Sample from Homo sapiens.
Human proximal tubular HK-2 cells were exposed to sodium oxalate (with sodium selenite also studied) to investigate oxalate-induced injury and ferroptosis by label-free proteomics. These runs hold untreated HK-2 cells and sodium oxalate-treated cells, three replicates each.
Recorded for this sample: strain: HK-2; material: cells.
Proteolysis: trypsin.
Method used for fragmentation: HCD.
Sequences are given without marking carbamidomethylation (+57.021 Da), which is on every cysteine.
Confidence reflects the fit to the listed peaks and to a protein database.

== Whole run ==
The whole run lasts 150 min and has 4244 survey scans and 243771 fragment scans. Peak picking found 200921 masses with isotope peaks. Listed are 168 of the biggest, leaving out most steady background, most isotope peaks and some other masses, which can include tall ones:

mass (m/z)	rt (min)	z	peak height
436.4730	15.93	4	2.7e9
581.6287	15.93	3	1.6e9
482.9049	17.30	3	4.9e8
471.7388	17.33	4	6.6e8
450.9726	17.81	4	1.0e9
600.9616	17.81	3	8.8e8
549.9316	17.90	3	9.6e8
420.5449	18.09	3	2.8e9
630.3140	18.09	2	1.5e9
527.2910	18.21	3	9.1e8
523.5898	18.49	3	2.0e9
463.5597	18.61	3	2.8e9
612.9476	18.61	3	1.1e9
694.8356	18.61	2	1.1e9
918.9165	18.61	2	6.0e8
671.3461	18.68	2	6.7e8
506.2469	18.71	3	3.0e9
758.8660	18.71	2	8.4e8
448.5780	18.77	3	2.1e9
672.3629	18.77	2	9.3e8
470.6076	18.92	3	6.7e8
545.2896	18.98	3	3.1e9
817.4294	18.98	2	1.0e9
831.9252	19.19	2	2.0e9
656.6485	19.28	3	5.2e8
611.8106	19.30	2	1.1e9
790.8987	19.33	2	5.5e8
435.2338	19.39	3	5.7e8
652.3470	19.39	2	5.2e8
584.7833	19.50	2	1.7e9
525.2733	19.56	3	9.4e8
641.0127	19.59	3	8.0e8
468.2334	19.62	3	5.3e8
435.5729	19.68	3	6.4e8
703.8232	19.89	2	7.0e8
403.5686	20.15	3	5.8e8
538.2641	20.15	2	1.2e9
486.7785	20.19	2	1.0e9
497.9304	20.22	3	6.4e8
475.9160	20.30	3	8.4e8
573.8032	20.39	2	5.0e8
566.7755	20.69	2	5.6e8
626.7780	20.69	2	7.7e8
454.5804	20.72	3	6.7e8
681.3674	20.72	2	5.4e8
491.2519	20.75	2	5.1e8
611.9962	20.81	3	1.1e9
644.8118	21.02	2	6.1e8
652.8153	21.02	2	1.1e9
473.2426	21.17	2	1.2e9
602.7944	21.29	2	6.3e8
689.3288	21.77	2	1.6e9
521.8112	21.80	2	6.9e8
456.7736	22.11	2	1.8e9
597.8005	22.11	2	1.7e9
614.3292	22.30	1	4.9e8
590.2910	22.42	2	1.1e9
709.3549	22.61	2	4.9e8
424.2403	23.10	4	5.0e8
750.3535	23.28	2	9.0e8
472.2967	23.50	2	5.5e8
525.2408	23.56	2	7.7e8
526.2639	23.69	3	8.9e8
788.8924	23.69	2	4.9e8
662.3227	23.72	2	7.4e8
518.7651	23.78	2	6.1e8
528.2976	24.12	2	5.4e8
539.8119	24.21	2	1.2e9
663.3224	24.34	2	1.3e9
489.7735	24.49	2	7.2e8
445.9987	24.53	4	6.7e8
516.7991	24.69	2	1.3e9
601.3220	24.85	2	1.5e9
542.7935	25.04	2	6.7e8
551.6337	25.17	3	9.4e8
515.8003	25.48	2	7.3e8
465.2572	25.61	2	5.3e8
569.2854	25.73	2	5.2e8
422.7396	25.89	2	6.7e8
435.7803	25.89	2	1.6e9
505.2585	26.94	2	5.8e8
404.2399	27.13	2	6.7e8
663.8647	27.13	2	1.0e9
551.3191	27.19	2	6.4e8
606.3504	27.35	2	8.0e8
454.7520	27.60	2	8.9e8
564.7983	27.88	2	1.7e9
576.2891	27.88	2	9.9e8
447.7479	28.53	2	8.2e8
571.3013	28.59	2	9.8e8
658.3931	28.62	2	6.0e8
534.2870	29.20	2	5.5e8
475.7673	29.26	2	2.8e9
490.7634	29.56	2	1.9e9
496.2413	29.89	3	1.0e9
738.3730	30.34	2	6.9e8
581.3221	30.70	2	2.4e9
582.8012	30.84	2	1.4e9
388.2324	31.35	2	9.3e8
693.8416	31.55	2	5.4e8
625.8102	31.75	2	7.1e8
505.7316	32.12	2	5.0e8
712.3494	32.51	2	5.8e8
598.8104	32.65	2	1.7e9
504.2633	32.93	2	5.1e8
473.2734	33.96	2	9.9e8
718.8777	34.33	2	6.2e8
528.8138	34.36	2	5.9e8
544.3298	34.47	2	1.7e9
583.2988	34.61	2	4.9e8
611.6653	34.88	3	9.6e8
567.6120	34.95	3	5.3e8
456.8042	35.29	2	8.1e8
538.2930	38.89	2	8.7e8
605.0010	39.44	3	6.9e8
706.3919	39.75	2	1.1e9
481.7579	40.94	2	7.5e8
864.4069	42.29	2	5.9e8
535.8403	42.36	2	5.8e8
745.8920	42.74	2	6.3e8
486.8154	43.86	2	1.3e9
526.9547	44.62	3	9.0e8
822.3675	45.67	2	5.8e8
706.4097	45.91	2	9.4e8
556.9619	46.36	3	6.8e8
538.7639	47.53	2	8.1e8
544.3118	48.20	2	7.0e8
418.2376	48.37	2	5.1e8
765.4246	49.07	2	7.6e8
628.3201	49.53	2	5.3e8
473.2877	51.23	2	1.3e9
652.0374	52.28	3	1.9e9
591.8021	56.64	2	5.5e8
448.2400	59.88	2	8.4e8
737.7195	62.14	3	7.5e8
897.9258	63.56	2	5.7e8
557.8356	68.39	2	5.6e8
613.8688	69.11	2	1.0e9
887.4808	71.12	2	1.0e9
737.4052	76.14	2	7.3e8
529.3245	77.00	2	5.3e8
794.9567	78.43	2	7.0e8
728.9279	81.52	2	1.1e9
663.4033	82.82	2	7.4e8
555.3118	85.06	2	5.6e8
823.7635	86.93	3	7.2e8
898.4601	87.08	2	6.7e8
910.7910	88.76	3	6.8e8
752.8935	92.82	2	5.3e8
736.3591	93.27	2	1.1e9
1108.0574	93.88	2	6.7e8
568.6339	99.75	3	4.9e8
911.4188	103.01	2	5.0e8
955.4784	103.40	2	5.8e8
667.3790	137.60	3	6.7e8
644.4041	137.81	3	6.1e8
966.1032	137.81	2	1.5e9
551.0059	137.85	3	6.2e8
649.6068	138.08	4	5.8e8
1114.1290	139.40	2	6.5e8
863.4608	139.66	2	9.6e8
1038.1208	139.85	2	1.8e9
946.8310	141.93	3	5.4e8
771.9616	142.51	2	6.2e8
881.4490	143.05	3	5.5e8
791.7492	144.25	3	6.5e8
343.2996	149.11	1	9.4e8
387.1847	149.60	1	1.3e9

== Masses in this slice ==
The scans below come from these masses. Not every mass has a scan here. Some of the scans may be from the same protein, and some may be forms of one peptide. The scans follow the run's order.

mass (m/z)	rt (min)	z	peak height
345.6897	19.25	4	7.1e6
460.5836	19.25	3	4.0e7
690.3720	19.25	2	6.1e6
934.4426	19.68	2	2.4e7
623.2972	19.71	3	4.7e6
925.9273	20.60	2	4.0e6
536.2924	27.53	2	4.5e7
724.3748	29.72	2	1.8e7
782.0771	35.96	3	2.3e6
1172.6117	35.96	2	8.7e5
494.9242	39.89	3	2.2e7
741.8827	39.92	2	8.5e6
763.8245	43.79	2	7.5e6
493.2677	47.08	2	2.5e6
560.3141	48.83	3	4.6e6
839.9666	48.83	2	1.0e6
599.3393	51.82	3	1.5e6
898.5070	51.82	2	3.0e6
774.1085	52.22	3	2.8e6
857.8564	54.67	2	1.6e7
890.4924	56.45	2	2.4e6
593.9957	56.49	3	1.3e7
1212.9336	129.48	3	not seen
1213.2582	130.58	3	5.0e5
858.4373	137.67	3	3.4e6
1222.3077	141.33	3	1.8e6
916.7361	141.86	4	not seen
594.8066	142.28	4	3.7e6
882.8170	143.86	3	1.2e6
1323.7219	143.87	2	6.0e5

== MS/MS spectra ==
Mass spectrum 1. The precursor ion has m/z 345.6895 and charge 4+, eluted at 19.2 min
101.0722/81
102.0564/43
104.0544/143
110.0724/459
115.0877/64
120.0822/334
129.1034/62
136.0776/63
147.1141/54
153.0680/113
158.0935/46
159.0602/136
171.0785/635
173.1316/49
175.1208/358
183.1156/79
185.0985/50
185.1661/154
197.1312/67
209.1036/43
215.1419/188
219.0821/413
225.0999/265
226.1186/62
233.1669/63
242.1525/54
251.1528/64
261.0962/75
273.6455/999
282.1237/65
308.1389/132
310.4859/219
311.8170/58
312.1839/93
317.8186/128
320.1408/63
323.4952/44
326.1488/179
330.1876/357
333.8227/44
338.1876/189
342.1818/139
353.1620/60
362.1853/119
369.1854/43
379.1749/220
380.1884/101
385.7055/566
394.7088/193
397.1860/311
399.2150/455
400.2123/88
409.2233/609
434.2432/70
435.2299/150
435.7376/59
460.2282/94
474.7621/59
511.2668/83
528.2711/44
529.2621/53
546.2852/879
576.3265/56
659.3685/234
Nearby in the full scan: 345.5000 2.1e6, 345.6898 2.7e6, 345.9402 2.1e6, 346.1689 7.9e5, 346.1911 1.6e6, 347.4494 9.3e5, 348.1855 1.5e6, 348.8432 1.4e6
Peptide call: SHTAPQVLFSHR (prob. 99%)
Assigned peaks: y_4^2 273.6455; y_4 546.2852; imm(H) 110.0724; y_3 399.2150; y_1 175.1208; y_5^2 330.1876; imm(F) 120.0822; b_4 397.1860; b_2 225.0999; y_5 659.3685; b_4-18 379.1749; b_3 326.1488; b_3-18 308.1389; y_2 312.1839; imm(Q) 101.0722; PQ internal 226.1186; y_4-17 529.2621; y_1-17 158.0935; y_4-18 528.2711

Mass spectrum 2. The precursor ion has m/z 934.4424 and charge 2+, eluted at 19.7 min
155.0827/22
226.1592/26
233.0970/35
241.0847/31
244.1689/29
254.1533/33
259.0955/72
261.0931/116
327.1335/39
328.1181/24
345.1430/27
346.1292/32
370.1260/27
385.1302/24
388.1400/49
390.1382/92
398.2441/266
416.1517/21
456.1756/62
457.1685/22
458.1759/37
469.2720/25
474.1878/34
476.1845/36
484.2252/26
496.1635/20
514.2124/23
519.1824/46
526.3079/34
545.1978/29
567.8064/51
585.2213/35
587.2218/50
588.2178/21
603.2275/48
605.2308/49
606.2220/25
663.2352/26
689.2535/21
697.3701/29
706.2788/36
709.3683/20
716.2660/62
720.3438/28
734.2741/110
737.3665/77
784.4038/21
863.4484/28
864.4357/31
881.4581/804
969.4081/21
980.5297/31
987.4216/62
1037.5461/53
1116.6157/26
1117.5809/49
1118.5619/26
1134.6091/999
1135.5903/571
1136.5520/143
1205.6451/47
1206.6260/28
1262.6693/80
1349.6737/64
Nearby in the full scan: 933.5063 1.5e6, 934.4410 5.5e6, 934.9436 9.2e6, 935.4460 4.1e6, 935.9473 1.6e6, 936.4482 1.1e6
Peptide call: MEEESGAPGVPSGNGAPGPK (prob. 99%)
Assigned peaks: y_13 1134.6091; y_10 881.4581; y_4 398.2441; b_2 261.0931; b_7 734.2741; b_3 390.1382; y_15 1262.6693; EE internal 259.0955; b_7-18 716.2660; b_10 987.4216; y_12 1037.5461; y_13^2 567.8064; EEE internal 388.1400; y_13-17 1117.5809; y_14 1205.6451; b_4 519.1824; a_7 706.2788; a_2 233.0970; y_6 526.3079; PGV internal 254.1533; EES internal 346.1292; EE-18 internal 241.0847; y_10-17 864.4357; y_11 980.5297; y_8 697.3701; y_2 244.1689; y_10-18 863.4484; ESGA internal 345.1430; EEE-18 internal 370.1260; b_6 663.2352; y_2-18 226.1592; b_5 606.2220; EES-18 internal 328.1181; PG internal 155.0827; y_9 784.4038; b_10-18 969.4081

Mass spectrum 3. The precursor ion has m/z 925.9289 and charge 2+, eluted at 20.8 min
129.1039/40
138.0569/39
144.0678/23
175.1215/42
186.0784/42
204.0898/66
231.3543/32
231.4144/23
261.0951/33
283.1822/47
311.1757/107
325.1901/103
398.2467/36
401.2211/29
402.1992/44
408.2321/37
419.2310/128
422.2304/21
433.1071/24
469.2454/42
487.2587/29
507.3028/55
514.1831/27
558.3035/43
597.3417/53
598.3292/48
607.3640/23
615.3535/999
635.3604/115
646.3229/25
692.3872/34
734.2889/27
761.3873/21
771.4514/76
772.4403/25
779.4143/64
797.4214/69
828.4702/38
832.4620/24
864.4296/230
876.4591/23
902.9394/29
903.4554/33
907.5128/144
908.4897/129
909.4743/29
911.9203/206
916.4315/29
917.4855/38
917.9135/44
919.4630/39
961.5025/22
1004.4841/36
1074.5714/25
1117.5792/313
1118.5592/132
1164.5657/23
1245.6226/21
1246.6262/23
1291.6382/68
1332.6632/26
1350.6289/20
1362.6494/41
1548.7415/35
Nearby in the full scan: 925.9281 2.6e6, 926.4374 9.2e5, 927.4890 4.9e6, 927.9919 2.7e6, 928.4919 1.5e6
Peptide call: MEEESGAPGVPSGN[Ammonia-loss]GAPGPK (prob. 35%)
Assigned peaks: y_13 1117.5792; y_10 864.4296; y_3-18 283.1822; y_1-18 129.1039; y_4 398.2467; b_2 261.0951; b_7 734.2889; y_16 1332.6632; y_15 13C 1246.6262; y_15 1245.6226

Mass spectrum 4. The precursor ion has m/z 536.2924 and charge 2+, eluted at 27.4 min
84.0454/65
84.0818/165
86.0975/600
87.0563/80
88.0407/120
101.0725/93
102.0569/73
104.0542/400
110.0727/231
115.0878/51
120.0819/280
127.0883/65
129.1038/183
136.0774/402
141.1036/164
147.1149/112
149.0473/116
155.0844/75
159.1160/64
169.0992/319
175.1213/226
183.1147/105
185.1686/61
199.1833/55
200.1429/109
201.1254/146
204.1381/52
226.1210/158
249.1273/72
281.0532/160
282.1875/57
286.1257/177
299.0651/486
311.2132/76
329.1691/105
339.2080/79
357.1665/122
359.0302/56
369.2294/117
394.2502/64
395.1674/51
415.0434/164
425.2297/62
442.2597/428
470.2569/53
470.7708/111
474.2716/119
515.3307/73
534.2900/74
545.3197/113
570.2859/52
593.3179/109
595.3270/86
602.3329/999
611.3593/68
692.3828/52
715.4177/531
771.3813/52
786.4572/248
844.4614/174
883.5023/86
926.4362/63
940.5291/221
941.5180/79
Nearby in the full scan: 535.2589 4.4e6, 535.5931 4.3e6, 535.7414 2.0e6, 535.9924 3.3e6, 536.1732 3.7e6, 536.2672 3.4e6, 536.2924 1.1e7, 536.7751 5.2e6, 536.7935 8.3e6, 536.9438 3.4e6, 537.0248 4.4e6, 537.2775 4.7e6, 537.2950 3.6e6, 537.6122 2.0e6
Peptide call: MGPALGAGIER (prob. 99%)
Assigned peaks: y_6 602.3329; imm(L/I) 86.0975; y_7 715.4177; y_9^2 442.2597; imm(M) 104.0542; PA internal 169.0992; y_8 786.4572; y_1 175.1213; y_10 940.5291; b_3 286.1257; PA-28 internal 141.1036; GPA internal 226.1210; b_4 357.1665; y_4 474.2716; y_10^2 470.7708; a_4 329.1691; y_9 883.5023; GPAL internal 339.2080; GP internal 155.0844; imm(E) 102.0569; imm(E-18) 84.0454; GP-28 internal 127.0883

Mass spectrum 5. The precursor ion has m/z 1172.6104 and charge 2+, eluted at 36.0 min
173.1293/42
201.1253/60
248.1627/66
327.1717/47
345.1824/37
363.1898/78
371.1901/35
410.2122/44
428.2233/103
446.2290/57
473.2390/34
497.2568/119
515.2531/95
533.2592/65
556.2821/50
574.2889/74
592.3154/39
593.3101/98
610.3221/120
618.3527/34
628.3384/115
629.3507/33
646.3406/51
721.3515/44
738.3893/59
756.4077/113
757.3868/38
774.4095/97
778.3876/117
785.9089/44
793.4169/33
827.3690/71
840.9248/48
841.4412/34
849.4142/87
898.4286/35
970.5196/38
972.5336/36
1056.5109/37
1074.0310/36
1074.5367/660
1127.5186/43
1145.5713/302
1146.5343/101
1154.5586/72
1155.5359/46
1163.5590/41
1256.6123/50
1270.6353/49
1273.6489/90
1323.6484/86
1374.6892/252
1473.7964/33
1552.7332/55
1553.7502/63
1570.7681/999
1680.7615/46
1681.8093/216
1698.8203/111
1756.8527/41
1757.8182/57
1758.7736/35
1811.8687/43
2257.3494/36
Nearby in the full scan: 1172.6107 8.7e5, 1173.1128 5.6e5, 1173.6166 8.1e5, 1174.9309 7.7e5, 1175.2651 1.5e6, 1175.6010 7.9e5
Peptide call: TVTSGSIQPVTQAPQAGQMVDTK (prob. 99%)
Assigned peaks: y_15 1570.7681; y_10 1074.5367; y_11 1145.5713; y_13 1374.6892; y_16-17 1681.8093; y_7 778.3876; b_7-18 628.3384; b_8-18 756.4077; y_16 1698.8203; b_5-18 428.2233; y_5 593.3101; b_8 774.4095; b_6-18 515.2531; y_12 1273.6489; y_8 849.4142; y_3 363.1898; y_2 248.1627; b_6 533.2592; y_15-17 1553.7502; b_2 201.1253; b_5 446.2290; b_7 646.3406; y_12-17 1256.6123; y_16-18^2 840.9248; y_6 721.3515; y_15^2 785.9089; a_2 173.1293; b_10 970.5196; b_8-17 757.3868; y_10-18 1056.5109; y_3-18 345.1824; b_4-18 371.1901; a_7 618.3527

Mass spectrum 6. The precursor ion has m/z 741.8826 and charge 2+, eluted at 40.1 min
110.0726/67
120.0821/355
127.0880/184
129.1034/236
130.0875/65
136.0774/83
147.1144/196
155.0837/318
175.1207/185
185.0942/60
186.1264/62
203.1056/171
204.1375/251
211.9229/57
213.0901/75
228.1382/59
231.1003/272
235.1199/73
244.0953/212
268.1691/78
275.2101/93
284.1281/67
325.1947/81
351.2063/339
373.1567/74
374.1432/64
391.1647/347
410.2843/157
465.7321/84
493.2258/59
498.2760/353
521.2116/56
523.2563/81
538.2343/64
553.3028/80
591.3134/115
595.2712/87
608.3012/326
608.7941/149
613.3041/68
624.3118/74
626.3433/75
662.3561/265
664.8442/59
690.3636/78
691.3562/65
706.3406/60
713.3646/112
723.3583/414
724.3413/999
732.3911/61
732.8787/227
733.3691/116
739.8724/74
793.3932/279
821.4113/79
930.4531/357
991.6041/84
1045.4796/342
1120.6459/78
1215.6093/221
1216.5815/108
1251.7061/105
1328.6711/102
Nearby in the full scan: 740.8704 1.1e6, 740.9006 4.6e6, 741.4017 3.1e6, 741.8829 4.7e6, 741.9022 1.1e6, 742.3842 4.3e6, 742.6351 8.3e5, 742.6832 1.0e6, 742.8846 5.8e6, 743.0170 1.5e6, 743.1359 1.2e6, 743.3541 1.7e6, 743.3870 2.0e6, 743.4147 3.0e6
Peptide call: GPLGLDHMASSIER (prob. 99%)
Assigned peaks: y_8 930.4531; y_9 1045.4796; y_11^2 608.3012; b_2 155.0837; y_7 793.3932; y_6 662.3561; parent-18^2 732.8787; y_11 1215.6093; y_1 175.1207; a_2 127.0880; parent-17^2 733.3691; y_5 591.3134; y_13^2 713.3646; y_12 1328.6711; y_8^2 465.7321; b_4 325.1947; b_6 553.3028; b_8 821.4113; b_7 690.3636; b_3 268.1691; imm(H) 110.0726; y_12^2 664.8442

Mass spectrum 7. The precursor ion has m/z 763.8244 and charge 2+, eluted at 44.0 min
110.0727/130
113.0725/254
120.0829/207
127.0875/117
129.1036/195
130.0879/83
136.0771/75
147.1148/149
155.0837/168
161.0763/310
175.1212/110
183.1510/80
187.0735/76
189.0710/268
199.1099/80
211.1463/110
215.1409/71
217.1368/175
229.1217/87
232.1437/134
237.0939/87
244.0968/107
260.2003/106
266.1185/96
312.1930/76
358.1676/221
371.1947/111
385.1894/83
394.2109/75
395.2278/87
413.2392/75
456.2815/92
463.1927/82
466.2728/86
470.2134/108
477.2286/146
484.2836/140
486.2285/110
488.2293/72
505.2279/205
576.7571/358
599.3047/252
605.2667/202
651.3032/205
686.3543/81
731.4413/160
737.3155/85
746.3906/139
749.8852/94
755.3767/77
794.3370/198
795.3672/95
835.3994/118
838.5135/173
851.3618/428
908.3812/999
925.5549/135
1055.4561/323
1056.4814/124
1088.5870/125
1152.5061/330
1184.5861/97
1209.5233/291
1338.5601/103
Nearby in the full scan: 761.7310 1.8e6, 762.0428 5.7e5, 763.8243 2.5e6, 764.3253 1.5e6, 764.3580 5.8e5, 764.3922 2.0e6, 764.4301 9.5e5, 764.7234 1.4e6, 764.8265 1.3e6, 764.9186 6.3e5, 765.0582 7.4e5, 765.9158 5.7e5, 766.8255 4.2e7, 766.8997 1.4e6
Peptide call: GMEGPFGGGMENMGR (prob. 99%)
Assigned peaks: y_9 908.3812; y_8 851.3618; y_11^2 576.7571; y_11 1152.5061; y_10 1055.4561; a_2 161.0763; y_12 1209.5233; b_2 189.0710; imm(F) 120.0829; y_12^2 605.2667; y_7 794.3370; GP internal 155.0837; y_4 477.2286; y_2 232.1437; GP-28 internal 127.0875; y_1 175.1212; EN internal 244.0968; y_13 1338.5601; y_6 737.3155; EG internal 187.0735

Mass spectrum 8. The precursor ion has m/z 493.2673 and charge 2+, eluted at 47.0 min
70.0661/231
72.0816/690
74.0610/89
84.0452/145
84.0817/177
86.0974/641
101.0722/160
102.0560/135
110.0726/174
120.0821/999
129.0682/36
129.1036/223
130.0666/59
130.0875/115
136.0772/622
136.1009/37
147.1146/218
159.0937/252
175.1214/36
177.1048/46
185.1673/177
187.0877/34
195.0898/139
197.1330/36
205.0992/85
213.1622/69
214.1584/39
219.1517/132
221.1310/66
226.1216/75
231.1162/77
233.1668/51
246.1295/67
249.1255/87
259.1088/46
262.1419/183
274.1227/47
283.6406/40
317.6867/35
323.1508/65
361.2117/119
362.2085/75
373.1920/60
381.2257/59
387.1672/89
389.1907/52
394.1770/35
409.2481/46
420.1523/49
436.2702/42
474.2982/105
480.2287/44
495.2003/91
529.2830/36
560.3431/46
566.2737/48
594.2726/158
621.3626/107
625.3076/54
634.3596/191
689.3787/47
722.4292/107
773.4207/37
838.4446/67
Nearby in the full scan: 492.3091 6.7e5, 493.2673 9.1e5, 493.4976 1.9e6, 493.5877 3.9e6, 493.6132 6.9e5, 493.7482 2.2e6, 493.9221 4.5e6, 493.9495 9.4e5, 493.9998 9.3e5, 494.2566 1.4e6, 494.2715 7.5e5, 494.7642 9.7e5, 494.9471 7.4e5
Peptide call: FGFPQYVK (prob. 60%)
Assigned peaks: imm(F) 120.0821; imm(V) 72.0816; imm(Y) 136.0772; imm(P) 70.0661; y_1-18 129.1036; y_1 147.1146; y_5 634.3596; imm(K-17) 84.0817; imm(Q) 101.0722; imm(Q-17) 84.0452; y_1-17 130.0875; b_2 205.0992; PQ internal 226.1216; y_7 838.4446; FPQ internal 373.1920; a_2 177.1048; y_3 409.2481; y_5^2 317.6867; b_2-18 187.0877

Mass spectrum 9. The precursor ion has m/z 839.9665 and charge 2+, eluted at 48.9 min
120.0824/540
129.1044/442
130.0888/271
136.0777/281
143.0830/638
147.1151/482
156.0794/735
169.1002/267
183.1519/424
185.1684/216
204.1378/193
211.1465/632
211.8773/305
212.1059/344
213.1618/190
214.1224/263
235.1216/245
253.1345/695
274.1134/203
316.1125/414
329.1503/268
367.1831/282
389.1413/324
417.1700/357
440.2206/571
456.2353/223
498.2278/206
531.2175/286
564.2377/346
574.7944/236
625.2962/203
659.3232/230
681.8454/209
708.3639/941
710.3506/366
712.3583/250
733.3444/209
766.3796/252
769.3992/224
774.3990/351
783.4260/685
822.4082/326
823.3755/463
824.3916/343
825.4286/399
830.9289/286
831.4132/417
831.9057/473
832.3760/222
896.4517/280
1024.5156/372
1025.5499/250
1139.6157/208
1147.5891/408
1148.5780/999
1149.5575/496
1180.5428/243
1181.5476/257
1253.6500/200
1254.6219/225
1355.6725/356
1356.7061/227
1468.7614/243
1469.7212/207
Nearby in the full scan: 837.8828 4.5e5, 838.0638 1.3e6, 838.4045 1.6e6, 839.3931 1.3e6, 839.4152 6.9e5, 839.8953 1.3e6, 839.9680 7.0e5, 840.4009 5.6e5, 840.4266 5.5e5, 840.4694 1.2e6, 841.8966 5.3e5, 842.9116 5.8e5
Peptide call: IPLTDNTVIEEHLGK (prob. 99%)
Assigned peaks: y_14^2 783.4260; b_2 211.1465; y_1 147.1151; a_2 183.1519; y_12 1355.6725; y_14-18^2 774.3990; y_1-17 130.0888; y_6 712.3583; y_9 1025.5499; y_13 1468.7614; y_11 1254.6219; b_12^2 681.8454; y_10 1139.6157; y_2 204.1378

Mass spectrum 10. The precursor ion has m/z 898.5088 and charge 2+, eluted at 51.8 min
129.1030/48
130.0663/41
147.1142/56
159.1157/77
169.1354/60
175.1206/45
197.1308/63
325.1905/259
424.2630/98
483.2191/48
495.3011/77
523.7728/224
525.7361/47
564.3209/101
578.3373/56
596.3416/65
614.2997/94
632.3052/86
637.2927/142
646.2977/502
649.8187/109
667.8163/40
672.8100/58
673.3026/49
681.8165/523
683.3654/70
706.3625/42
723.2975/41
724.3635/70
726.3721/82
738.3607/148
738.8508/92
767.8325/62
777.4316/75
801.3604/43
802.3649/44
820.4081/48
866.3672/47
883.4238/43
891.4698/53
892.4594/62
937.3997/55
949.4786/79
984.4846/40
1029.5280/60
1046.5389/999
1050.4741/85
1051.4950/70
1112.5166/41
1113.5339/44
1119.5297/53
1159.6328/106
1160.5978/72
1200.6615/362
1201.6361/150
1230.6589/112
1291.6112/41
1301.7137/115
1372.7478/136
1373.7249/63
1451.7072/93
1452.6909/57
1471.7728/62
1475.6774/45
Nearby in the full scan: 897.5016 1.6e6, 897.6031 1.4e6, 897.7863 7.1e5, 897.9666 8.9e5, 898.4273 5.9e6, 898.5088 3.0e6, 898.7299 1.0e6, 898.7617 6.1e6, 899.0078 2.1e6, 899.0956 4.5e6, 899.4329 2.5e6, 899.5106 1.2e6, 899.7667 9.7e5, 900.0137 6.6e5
Peptide call: PVQVATPIVASSEAVAEK (prob. 90%)
Assigned peaks: y_12 1200.6615; b_3 325.1905; y_14 1372.7478; y_13 1301.7137; b_4 424.2630; b_5 495.3011; b_6 596.3416; b_2 197.1308; a_2 169.1354; b_6-18 578.3373; y_1 147.1142; y_1-18 129.1030; y_8 820.4081

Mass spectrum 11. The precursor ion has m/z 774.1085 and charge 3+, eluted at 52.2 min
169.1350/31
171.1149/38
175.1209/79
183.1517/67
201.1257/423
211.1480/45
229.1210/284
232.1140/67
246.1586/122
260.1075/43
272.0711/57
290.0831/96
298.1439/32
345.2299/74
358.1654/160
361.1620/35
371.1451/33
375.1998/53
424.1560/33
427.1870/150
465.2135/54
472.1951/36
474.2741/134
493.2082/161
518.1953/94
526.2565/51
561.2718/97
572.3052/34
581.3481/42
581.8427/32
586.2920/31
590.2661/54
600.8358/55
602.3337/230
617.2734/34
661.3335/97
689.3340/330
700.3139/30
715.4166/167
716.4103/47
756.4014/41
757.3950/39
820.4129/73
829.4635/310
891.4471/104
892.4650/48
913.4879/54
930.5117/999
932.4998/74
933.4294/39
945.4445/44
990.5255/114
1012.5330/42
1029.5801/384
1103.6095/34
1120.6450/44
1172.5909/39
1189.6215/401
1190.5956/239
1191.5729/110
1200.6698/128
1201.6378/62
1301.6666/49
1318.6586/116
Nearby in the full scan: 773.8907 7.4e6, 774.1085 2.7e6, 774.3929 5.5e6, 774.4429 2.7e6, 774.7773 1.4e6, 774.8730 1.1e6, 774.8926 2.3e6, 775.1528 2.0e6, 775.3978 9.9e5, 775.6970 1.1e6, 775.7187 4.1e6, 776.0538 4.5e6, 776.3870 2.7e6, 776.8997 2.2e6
Relative to scan 10, this peptide measures about 524.30 Da heavier. Shared peaks include scan 10's y_8 and y_12. Moved by the same mass: that scan's b_6 to 1120.6450 (b_11 here).
Peptide call: LPEGKPVQVATPIVASSEAVAEK (prob. 90%)
Assigned peaks: b_17-17^2 829.4635; b_14^2 715.4166; y_12 1200.6698; y_10 990.5255; y_9 891.4471; y_8 820.4129; a_2 183.1517; y_12^2 600.8358; b_2 211.1480; b_11 1120.6450; y_11 1103.6095
Another precursor seems to contribute: DLECVTNLQEVAR [z=2] - y_1 175.1209; b_2 229.1210; y_2 246.1586; y_3 345.2299; b_3 358.1654; y_4 474.2741; b_4 518.1953; y_5 602.3337; y_8 930.5117; b_8 945.4445; y_9 1029.5801; y_10 1189.6215; y_11 1318.6586

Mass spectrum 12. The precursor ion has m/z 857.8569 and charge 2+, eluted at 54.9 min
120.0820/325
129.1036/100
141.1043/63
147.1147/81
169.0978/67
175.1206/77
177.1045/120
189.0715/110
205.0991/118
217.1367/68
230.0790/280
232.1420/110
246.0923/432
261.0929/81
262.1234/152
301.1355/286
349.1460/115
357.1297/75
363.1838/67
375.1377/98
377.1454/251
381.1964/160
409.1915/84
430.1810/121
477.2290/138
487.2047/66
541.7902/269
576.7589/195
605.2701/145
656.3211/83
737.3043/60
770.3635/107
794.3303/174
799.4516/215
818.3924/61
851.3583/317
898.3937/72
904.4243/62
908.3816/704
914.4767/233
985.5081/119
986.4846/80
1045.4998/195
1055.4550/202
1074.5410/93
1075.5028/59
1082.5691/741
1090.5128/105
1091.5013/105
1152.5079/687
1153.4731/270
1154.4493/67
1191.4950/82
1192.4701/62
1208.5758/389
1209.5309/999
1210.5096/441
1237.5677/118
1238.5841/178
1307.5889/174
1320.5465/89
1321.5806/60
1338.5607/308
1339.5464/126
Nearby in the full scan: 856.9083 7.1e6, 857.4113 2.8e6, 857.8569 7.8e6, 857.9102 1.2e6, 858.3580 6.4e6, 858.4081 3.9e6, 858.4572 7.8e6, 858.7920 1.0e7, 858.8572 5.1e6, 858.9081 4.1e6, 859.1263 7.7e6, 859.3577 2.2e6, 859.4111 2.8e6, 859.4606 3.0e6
Compared with scan 7, this peptide measures about 188.07 Da heavier. Recurring here: scan 7's y_8, y_9, y_10, y_11, y_11^2, y_12, y_12^2 and y_13.
Peptide call: MGGMEGPFGGGMENMGR (prob. 99%)
Assigned peaks: y_12 1209.5309; y_9 908.3816; y_11 1152.5079; b_3 246.0923; imm(F) 120.0820; y_8 851.3583; y_13 1338.5607; y_10 1055.4550; y_11^2 576.7589; y_7 794.3303; FGG internal 262.1234; y_12^2 605.2701; y_4 477.2290; FG-28 internal 177.1045; FG internal 205.0991; b_2 189.0715; y_2 232.1420; MEN internal 375.1377; y_13-18 1320.5465; y_12-18 1191.4950; ME internal 261.0929; y_1 175.1206; y_3 363.1838; y_6 737.3043

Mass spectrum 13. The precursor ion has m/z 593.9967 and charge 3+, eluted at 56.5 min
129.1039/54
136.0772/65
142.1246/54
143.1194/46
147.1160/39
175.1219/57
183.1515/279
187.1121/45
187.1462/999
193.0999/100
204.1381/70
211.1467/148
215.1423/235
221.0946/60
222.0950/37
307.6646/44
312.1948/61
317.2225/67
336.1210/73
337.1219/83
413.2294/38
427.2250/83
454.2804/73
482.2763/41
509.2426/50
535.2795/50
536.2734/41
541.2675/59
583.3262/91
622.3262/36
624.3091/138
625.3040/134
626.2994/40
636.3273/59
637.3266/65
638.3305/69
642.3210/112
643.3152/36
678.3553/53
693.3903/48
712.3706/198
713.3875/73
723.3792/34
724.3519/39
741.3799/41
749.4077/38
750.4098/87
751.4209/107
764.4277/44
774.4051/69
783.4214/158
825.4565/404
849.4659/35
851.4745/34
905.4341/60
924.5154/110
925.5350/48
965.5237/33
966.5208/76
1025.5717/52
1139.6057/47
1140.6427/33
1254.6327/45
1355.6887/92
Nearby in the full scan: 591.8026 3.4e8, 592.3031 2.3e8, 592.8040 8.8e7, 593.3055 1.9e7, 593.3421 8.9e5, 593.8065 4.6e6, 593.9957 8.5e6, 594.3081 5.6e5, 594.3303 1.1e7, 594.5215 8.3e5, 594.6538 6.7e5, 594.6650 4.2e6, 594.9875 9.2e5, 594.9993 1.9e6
Relative to scan 9, the neutral mass is about 101.05 Da heavier. The peaks in common include scan 9's y_1, y_2, y_6, y_9, y_10, y_11, y_12 and y_14^2. Moved by the same mass: scan 9's b_2 to 312.1948 (b_3 here).
Peptide call: TIPLTDNTVIEEHLGK (prob. 99%)
Assigned peaks: a_2 187.1462; y_7 825.4565; IP-28 internal 183.1515; b_2 215.1423; y_6 712.3706; y_14^2 783.4214; IP internal 211.1467; y_8 924.5154; y_12 1355.6887; y_5 583.3262; PLTD internal 427.2250; y_4 454.2804; y_2 204.1381; y_14-18^2 774.4051; y_3 317.2225; b_3 312.1948; PLTDN internal 541.2675; y_1-18 129.1039; y_12^2 678.3553; y_9 1025.5717; IEEH internal 509.2426; y_10 1139.6057; y_11 1254.6327; y_2-17 187.1121; y_1 147.1160; y_7^2 413.2294; b_13-18^2 723.3792

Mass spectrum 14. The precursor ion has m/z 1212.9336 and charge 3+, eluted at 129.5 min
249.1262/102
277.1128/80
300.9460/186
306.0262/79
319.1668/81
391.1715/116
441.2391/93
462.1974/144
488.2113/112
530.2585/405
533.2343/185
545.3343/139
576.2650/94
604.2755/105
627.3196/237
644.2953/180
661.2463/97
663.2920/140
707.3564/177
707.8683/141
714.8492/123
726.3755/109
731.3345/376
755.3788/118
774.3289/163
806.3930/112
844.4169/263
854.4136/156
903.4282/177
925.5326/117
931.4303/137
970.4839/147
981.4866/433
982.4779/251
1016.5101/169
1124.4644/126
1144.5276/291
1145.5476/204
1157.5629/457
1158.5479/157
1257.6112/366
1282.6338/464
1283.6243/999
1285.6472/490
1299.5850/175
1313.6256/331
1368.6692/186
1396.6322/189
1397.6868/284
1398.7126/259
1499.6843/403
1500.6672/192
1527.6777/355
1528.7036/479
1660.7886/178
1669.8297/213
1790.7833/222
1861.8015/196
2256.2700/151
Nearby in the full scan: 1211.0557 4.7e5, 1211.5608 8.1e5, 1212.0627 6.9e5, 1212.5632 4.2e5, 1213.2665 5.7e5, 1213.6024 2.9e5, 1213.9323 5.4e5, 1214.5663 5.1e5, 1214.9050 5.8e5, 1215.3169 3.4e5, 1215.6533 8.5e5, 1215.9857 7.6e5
Peptide call: FENAAAGNKPEAVEVTFADFDGVLYHISNPNGDK (prob. 90%)
Assigned peaks: y_9 981.4866; y_5 530.2585; y_7 731.3345; y_11 1257.6112; y_10 1144.5276; y_8 844.4169; b_10-18 982.4779; b_5 533.2343; y_6 644.2953; y_13^2 707.3564; b_9 903.4282; b_4 462.1974; y_17^2 931.4303; b_14^2 714.8492; b_15-18^2 755.3788; b_16-17^2 806.3930; b_6 604.2755; a_2 249.1262; y_3 319.1668; b_2 277.1128

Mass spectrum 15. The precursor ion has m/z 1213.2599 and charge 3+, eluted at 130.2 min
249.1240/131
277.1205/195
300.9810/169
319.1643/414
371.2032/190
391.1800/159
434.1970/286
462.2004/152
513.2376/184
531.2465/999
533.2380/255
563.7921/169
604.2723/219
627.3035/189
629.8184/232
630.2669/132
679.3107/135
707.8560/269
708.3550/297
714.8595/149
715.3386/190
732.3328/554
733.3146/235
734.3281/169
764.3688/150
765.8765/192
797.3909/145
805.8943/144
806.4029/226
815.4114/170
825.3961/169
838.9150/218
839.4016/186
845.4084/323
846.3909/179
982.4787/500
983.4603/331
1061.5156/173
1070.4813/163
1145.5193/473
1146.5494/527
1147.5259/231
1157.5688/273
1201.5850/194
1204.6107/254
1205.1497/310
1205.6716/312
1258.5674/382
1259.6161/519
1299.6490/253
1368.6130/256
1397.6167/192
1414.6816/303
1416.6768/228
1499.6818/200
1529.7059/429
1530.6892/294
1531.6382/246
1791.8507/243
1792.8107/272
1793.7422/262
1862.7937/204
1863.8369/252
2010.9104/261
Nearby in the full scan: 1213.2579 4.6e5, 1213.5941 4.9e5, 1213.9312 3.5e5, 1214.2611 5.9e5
Against scan 14, the neutral mass is about 0.98 Da heavier. Shared peaks include that scan's b_2, b_4, b_5, b_6, b_14^2 and y_3. Moved by the same mass, divided by the ion's charge: that scan's y_5 to 531.2465, y_8 to 845.4084, y_10 to 1145.5193, y_13^2 to 707.8560.
Peptide call: FENAAAGNKPEAVEVTFADFDGVLYHISNPN[Deamidated]GDK (prob. 90%)
Assigned peaks: y_5 531.2465; y_7 732.3328; b_10-18 982.4787; y_10 1145.5193; y_14 1529.7059; y_3 319.1643; b_10-17 983.4603; y_8 845.4084; y_13 1414.6816; y_13^2 13C 708.3550; y_4 434.1970; y_13^2 707.8560; b_5 533.2380; b_13 1299.6490; y_16 1791.8507; y_11^2 629.8184; b_16-17^2 806.4029; b_6 604.2723; y_15^2 838.9150; b_2 277.1205; AGNK internal 371.2032; y_5-18 513.2376; b_4 462.2004; b_15^2 764.3688; b_14^2 714.8595; b_16-18^2 805.8943; a_2 249.1240

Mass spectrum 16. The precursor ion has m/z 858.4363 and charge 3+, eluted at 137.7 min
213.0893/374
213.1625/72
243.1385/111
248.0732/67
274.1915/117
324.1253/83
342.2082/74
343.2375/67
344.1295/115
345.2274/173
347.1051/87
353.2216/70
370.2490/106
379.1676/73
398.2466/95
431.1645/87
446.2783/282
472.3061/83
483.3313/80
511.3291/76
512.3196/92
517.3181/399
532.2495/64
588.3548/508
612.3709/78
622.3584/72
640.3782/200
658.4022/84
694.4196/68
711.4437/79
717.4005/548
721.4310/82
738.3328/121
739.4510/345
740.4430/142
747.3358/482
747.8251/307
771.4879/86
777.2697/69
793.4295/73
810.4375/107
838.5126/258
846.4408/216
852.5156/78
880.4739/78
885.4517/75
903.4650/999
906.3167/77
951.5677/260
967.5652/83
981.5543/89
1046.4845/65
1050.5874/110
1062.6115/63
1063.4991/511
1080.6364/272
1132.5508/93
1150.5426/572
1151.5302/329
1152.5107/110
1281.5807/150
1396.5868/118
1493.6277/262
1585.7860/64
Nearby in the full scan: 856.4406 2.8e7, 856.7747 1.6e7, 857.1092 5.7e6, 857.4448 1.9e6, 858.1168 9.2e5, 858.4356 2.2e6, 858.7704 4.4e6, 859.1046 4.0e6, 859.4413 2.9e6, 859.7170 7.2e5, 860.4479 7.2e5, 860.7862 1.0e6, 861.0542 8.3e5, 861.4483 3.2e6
Peptide call: AGVGLLEVVLEPDMSCGEEAATAVR (prob. 99%)
Assigned peaks: y_9 903.4650; y_11 1150.5426; y_7 717.4005; y_10 1063.4991; y_6 588.3548; y_14^2 747.3358; y_5 517.3181; PD internal 213.0893; b_8 739.4510; y_4 446.2783; b_11 1080.6364; y_14 1493.6277; b_9 838.5126; y_8 846.4408; b_7 640.3782; y_3 345.2274; y_12 1281.5807; y_14-18^2 738.3328; y_13 1396.5868; y_2 274.1915; PDM internal 344.1295; LE internal 243.1385; a_5 370.2490; b_5 398.2466; PDMS internal 431.1645; CGE internal 347.1051; b_8-18 721.4310; b_6 511.3291; y_9-18 885.4517; LEV internal 342.2082; b_7-18 622.3584; VL internal 213.1625; SC internal 248.0732; y_10-17 1046.4845; y_10^2 532.2495

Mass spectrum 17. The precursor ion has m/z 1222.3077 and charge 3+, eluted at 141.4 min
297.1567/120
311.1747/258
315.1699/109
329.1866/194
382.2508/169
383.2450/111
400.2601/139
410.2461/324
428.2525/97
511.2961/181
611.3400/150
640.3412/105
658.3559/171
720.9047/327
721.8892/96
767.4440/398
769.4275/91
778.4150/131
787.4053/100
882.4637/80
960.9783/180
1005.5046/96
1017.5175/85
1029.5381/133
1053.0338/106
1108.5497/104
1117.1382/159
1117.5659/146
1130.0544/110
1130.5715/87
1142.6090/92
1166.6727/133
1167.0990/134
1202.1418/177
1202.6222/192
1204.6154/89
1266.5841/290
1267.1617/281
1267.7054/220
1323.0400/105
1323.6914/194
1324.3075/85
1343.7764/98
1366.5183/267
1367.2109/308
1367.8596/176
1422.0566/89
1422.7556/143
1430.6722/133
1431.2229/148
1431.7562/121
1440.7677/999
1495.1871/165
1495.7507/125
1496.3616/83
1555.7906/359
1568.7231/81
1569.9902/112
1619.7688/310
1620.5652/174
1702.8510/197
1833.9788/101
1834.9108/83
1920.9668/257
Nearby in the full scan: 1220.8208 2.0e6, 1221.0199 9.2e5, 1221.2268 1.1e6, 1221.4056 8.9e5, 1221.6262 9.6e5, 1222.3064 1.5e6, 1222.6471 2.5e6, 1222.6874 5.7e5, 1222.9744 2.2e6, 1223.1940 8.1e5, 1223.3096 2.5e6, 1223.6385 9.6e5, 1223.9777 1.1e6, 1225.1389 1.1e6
Peptide call: GIGTVTFEQSIEAVQAISMFN[Deamidated]GQLLFDRPMHVK (prob. 90%)
Assigned peaks: y_12 1440.7677; y_6 767.4440; y_13 1555.7906; y_12^2 720.9047; b_5-18 410.2461; b_4-18 311.1747; y_16 1920.9668; y_14 1702.8510; b_4 329.1866; b_6-18 511.2961; y_16^2 960.9783; y_21^2 1202.1418; b_7-18 658.3559; y_5 611.3400; y_12-18 1422.7556; a_5 400.2601; y_8 1029.5381; y_13^2 778.4150; y_3 383.2450; y_18^2 1053.0338; y_19-17^2 1108.5497; b_8-18 787.4053; b_5 428.2525; y_9 1142.6090; y_17^2 1017.5175; y_7 882.4637

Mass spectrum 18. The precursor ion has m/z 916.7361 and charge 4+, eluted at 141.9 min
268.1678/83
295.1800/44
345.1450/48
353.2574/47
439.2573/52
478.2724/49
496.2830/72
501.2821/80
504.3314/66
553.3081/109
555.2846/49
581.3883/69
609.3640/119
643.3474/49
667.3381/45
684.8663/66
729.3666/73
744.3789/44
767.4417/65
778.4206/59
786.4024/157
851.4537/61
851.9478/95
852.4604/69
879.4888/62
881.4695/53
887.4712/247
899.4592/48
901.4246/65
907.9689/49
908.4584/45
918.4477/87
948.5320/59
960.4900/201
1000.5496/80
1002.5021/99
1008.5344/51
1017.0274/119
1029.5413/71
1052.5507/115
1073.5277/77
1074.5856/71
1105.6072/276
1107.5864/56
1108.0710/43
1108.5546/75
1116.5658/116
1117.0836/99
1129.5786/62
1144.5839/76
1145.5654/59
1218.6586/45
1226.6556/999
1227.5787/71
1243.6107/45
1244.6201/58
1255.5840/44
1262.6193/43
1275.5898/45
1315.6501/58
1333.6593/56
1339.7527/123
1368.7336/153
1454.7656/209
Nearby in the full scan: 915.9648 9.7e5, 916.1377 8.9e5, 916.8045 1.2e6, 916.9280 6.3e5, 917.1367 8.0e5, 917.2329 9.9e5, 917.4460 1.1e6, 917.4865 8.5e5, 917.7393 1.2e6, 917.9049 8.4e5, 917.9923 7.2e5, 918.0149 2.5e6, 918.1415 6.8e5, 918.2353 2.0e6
Relative to scan 17, the neutral mass is about 0.99 Da lighter. Shared peaks include scan 17's y_6 and y_8. Shifted by that mass, divided by the ion's charge: scan 17's y_16^2 to 960.4900, y_17^2 to 1017.0274, y_18^2 to 1052.5507.
Peptide call: GIGTVTFEQSIEAVQAISMFNGQLLFDRPMHVK (prob. 90%)
Assigned peaks: y_16^2 960.4900; y_17^2 1017.0274; y_19^2 1116.5658; y_18^2 1052.5507; b_10-18 1002.5021; y_14^2 13C 851.9478; y_8 1029.5413; y_6 767.4417; y_14^2 851.4537; b_12-18 1244.6201; b_13-18 1315.6501; y_19-18^2 1107.5864; b_13 1333.6593; y_17-17^2 1008.5344; y_15-18^2 907.9689; EQS internal 345.1450; y_15-17^2 908.4584; y_19-17^2 1108.0710; b_12 1262.6193

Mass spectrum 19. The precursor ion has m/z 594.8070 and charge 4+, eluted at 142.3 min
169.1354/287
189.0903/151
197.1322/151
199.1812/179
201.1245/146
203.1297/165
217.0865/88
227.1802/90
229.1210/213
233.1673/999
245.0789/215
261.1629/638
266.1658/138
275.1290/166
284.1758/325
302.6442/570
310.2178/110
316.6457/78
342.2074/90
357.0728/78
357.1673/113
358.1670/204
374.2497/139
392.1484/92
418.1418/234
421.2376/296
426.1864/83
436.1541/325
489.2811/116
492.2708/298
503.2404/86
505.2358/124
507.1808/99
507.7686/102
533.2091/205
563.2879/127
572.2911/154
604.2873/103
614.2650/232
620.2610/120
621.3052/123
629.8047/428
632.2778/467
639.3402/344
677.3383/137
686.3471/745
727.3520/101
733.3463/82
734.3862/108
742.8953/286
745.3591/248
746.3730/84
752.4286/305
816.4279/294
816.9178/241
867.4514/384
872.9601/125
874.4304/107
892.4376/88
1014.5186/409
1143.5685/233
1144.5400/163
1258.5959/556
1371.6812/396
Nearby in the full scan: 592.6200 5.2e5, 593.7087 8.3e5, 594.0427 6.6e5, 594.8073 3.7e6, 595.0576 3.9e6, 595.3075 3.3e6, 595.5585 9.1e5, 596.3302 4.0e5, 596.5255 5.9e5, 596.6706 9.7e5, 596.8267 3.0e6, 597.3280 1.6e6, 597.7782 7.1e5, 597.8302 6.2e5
Peptide call: TSSCPVIFILDEFDLFAHHK (prob. 99%)
Assigned peaks: IF-28 internal 233.1673; y_11^2 686.3471; IF internal 261.1629; y_10 1258.5959; b_6 632.2778; y_10^2 629.8047; y_8 1014.5186; y_11 1371.6812; y_7 867.4514; y_5 639.3402; b_4 436.1541; y_2 284.1758; y_6 752.4286; y_4 492.2708; y_3 421.2376; y_13^2 816.4279; PV-28 internal 169.1354; y_12^2 742.8953; b_7 745.3591; b_4-18 418.1418; y_9 1143.5685; b_6-18 614.2650; DE internal 245.0789; LD internal 229.1210; b_5 533.2091; LDE internal 358.1670; IL-28 internal 199.1812; HH internal 275.1290; y_9^2 572.2911; b_2 189.0903; PV internal 197.1322; LD-28 internal 201.1245; IFI internal 374.2497; y_2-18 266.1658; y_11-18^2 677.3383; y_9-18^2 563.2879; y_14^2 872.9601; LDEF internal 505.2358; PVI internal 310.2178; y_12-17^2 734.3862; b_8-18 874.4304; y_8^2 507.7686; b_7-18 727.3520; DEFD internal 507.1808; DEF internal 392.1484; ILD internal 342.2074; IL internal 227.1802; b_8 892.4376; DE-28 internal 217.0865

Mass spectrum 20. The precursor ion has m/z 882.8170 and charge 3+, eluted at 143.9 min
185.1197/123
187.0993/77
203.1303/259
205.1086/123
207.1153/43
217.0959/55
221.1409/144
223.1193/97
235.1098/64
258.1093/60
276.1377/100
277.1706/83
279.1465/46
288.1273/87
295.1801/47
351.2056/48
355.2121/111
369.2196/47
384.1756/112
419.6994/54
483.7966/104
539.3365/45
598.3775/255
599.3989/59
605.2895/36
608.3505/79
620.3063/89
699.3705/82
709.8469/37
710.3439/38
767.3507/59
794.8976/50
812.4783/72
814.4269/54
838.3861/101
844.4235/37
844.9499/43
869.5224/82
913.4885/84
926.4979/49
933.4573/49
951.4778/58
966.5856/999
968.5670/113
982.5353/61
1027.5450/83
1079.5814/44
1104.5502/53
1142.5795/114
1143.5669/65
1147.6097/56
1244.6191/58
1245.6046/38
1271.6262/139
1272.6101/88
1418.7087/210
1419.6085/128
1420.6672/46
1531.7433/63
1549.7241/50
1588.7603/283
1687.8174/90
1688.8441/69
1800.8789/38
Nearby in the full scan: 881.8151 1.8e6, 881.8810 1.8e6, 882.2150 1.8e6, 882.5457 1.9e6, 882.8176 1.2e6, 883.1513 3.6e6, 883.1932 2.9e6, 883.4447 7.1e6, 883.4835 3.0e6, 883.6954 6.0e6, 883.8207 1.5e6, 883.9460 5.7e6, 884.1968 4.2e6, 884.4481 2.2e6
Peptide call: FSAPPNSLVSFFDASLPGTLPVLNR (prob. 60%)
Assigned peaks: y_9 966.5856; y_5 598.3775; y_9^2 483.7966; b_9 913.4885; y_8 869.5224; PPNSLV internal 608.3505; b_2 235.1098; b_2-18 217.0959; b_8 814.4269; ASLP internal 369.2196; a_2 207.1153
Another precursor seems to contribute: FQSSAVM[Oxidation]ALQEASEAYLVGLFEDTNLCAIHAK [z=4] - b_2 276.1377; y_3 355.2121; y_5 539.3365; y_6 699.3705; b_7 767.3507; b_8 838.3861; y_8 926.4979; b_9 951.4778; y_9 1027.5450; y_10 1142.5795; y_11 1271.6262

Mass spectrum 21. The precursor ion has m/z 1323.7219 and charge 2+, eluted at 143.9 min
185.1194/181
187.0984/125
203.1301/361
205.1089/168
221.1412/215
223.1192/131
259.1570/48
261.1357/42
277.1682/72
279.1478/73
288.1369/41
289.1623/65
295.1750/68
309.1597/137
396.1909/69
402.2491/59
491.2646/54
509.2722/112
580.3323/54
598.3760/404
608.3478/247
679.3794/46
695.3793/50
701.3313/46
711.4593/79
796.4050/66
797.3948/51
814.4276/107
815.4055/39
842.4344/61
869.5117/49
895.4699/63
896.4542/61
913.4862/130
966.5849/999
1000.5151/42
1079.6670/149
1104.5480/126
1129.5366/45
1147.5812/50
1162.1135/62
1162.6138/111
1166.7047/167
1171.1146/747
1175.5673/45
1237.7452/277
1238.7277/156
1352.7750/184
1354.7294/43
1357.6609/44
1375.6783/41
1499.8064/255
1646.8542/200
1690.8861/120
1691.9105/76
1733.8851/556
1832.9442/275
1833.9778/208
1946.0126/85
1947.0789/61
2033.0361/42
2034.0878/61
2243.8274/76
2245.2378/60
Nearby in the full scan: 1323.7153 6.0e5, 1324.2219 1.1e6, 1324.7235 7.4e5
Peptide call: FSAPPNSLVSFFDASLPGTLPVLNR (prob. 99%)
Assigned peaks: y_9 966.5849; y_22^2 1171.1146; y_5 598.3760; y_12 1237.7452; y_14 1499.8064; PPNSLV internal 608.3478; y_13 1352.7750; y_11 1166.7047; y_10 1079.6670; PPN internal 309.1597; b_9 913.4862; y_22-17^2 1162.6138; b_8 814.4276; y_6 711.4593; PPNS internal 396.1909; b_8-18 796.4050; y_2 289.1623; b_9-18 895.4699; y_22-18^2 1162.1135; b_9-17 896.4542; y_3 402.2491; b_8-17 797.3948; b_11 1147.5812; y_8 869.5117; b_7 701.3313; b_10 1000.5151; b_3-18 288.1369

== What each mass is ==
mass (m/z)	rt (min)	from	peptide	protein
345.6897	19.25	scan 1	SHTAPQVLFSHR	ARPC2
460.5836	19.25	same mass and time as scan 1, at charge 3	SHTAPQVLFSHR	ARPC2
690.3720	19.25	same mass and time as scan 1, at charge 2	SHTAPQVLFSHR	ARPC2
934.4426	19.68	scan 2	MEEESGAPGVPSGNGAPGPK	HNRNPM
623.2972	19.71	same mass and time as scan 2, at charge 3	MEEESGAPGVPSGNGAPGPK	HNRNPM
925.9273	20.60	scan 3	MEEESGAPGVPSGN[Ammonia-loss]GAPGPK (only a guess)	HNRNPM, if the peptide is right
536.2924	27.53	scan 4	MGPALGAGIER	HNRNPM
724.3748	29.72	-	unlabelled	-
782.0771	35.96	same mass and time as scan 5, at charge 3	TVTSGSIQPVTQAPQAGQMVDTK	RAB11FIP5
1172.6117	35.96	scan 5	TVTSGSIQPVTQAPQAGQMVDTK	RAB11FIP5
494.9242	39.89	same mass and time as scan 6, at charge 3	GPLGLDHMASSIER	HNRNPM
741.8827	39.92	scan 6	GPLGLDHMASSIER	HNRNPM
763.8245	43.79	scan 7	GMEGPFGGGMENMGR	HNRNPM
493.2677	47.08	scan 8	FGFPQYVK (uncertain)	ORC4, if the peptide is right
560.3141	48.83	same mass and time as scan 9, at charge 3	IPLTDNTVIEEHLGK	RPL7L1
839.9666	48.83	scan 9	IPLTDNTVIEEHLGK	RPL7L1
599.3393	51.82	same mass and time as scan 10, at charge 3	PVQVATPIVASSEAVAEK	RAB11FIP5
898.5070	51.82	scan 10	PVQVATPIVASSEAVAEK	RAB11FIP5
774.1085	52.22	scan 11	LPEGKPVQVATPIVASSEAVAEK	RAB11FIP5
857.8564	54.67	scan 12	MGGMEGPFGGGMENMGR	HNRNPM
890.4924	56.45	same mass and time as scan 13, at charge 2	TIPLTDNTVIEEHLGK	RPL7L1
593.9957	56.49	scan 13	TIPLTDNTVIEEHLGK	RPL7L1
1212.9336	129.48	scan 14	FENAAAGNKPEAVEVTFADFDGVLYHISNPNGDK	ARPC2
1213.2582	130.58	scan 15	FENAAAGNKPEAVEVTFADFDGVLYHISNPN[Deamidated]GDK	ARPC2
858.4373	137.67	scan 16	AGVGLLEVVLEPDMSCGEEAATAVR	GATB
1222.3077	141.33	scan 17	GIGTVTFEQSIEAVQAISMFN[Deamidated]GQLLFDRPMHVK	HNRNPM
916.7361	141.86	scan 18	GIGTVTFEQSIEAVQAISMFNGQLLFDRPMHVK	HNRNPM
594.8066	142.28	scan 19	TSSCPVIFILDEFDLFAHHK	ORC4
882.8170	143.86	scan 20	FSAPPNSLVSFFDASLPGTLPVLNR (uncertain)	GATB, if the peptide is right
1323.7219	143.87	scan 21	FSAPPNSLVSFFDASLPGTLPVLNR	GATB

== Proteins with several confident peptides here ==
- Scans 1, 14 and 15: 2 peptides of Actin-related protein 2/3 complex subunit 2 (ARPC2, O15144). These scans cover residues 19-52 and 192-203 of its 300 residues.
- Scans 2, 4, 6, 7, 12, 17 and 18: 6 peptides of Heterogeneous nuclear ribonucleoprotein M (HNRNPM, P52272). These scans cover residues 18-37, 245-277, 346-362, 458-471 and 596-606 of its 730 residues. Scan 3 may belong here too.
- Scans 5, 10 and 11: 3 peptides of Rab11 family-interacting protein 5 (RAB11FIP5, Q9BXF6). These scans cover residues 428-450 and 561-583 of its 653 residues.
- Scans 9 and 13: 2 peptides of Ribosomal protein uL30-like (RPL7L1, Q6DKI1). These scans cover residues 173-188 of its 255 residues.
- Scans 16 and 21: 2 peptides of Glutamyl-tRNA(Gln) amidotransferase subunit B, mitochondrial (GATB, O75879). These scans cover residues 89-113 and 213-237 of its 557 residues. Scan 20 may belong here too.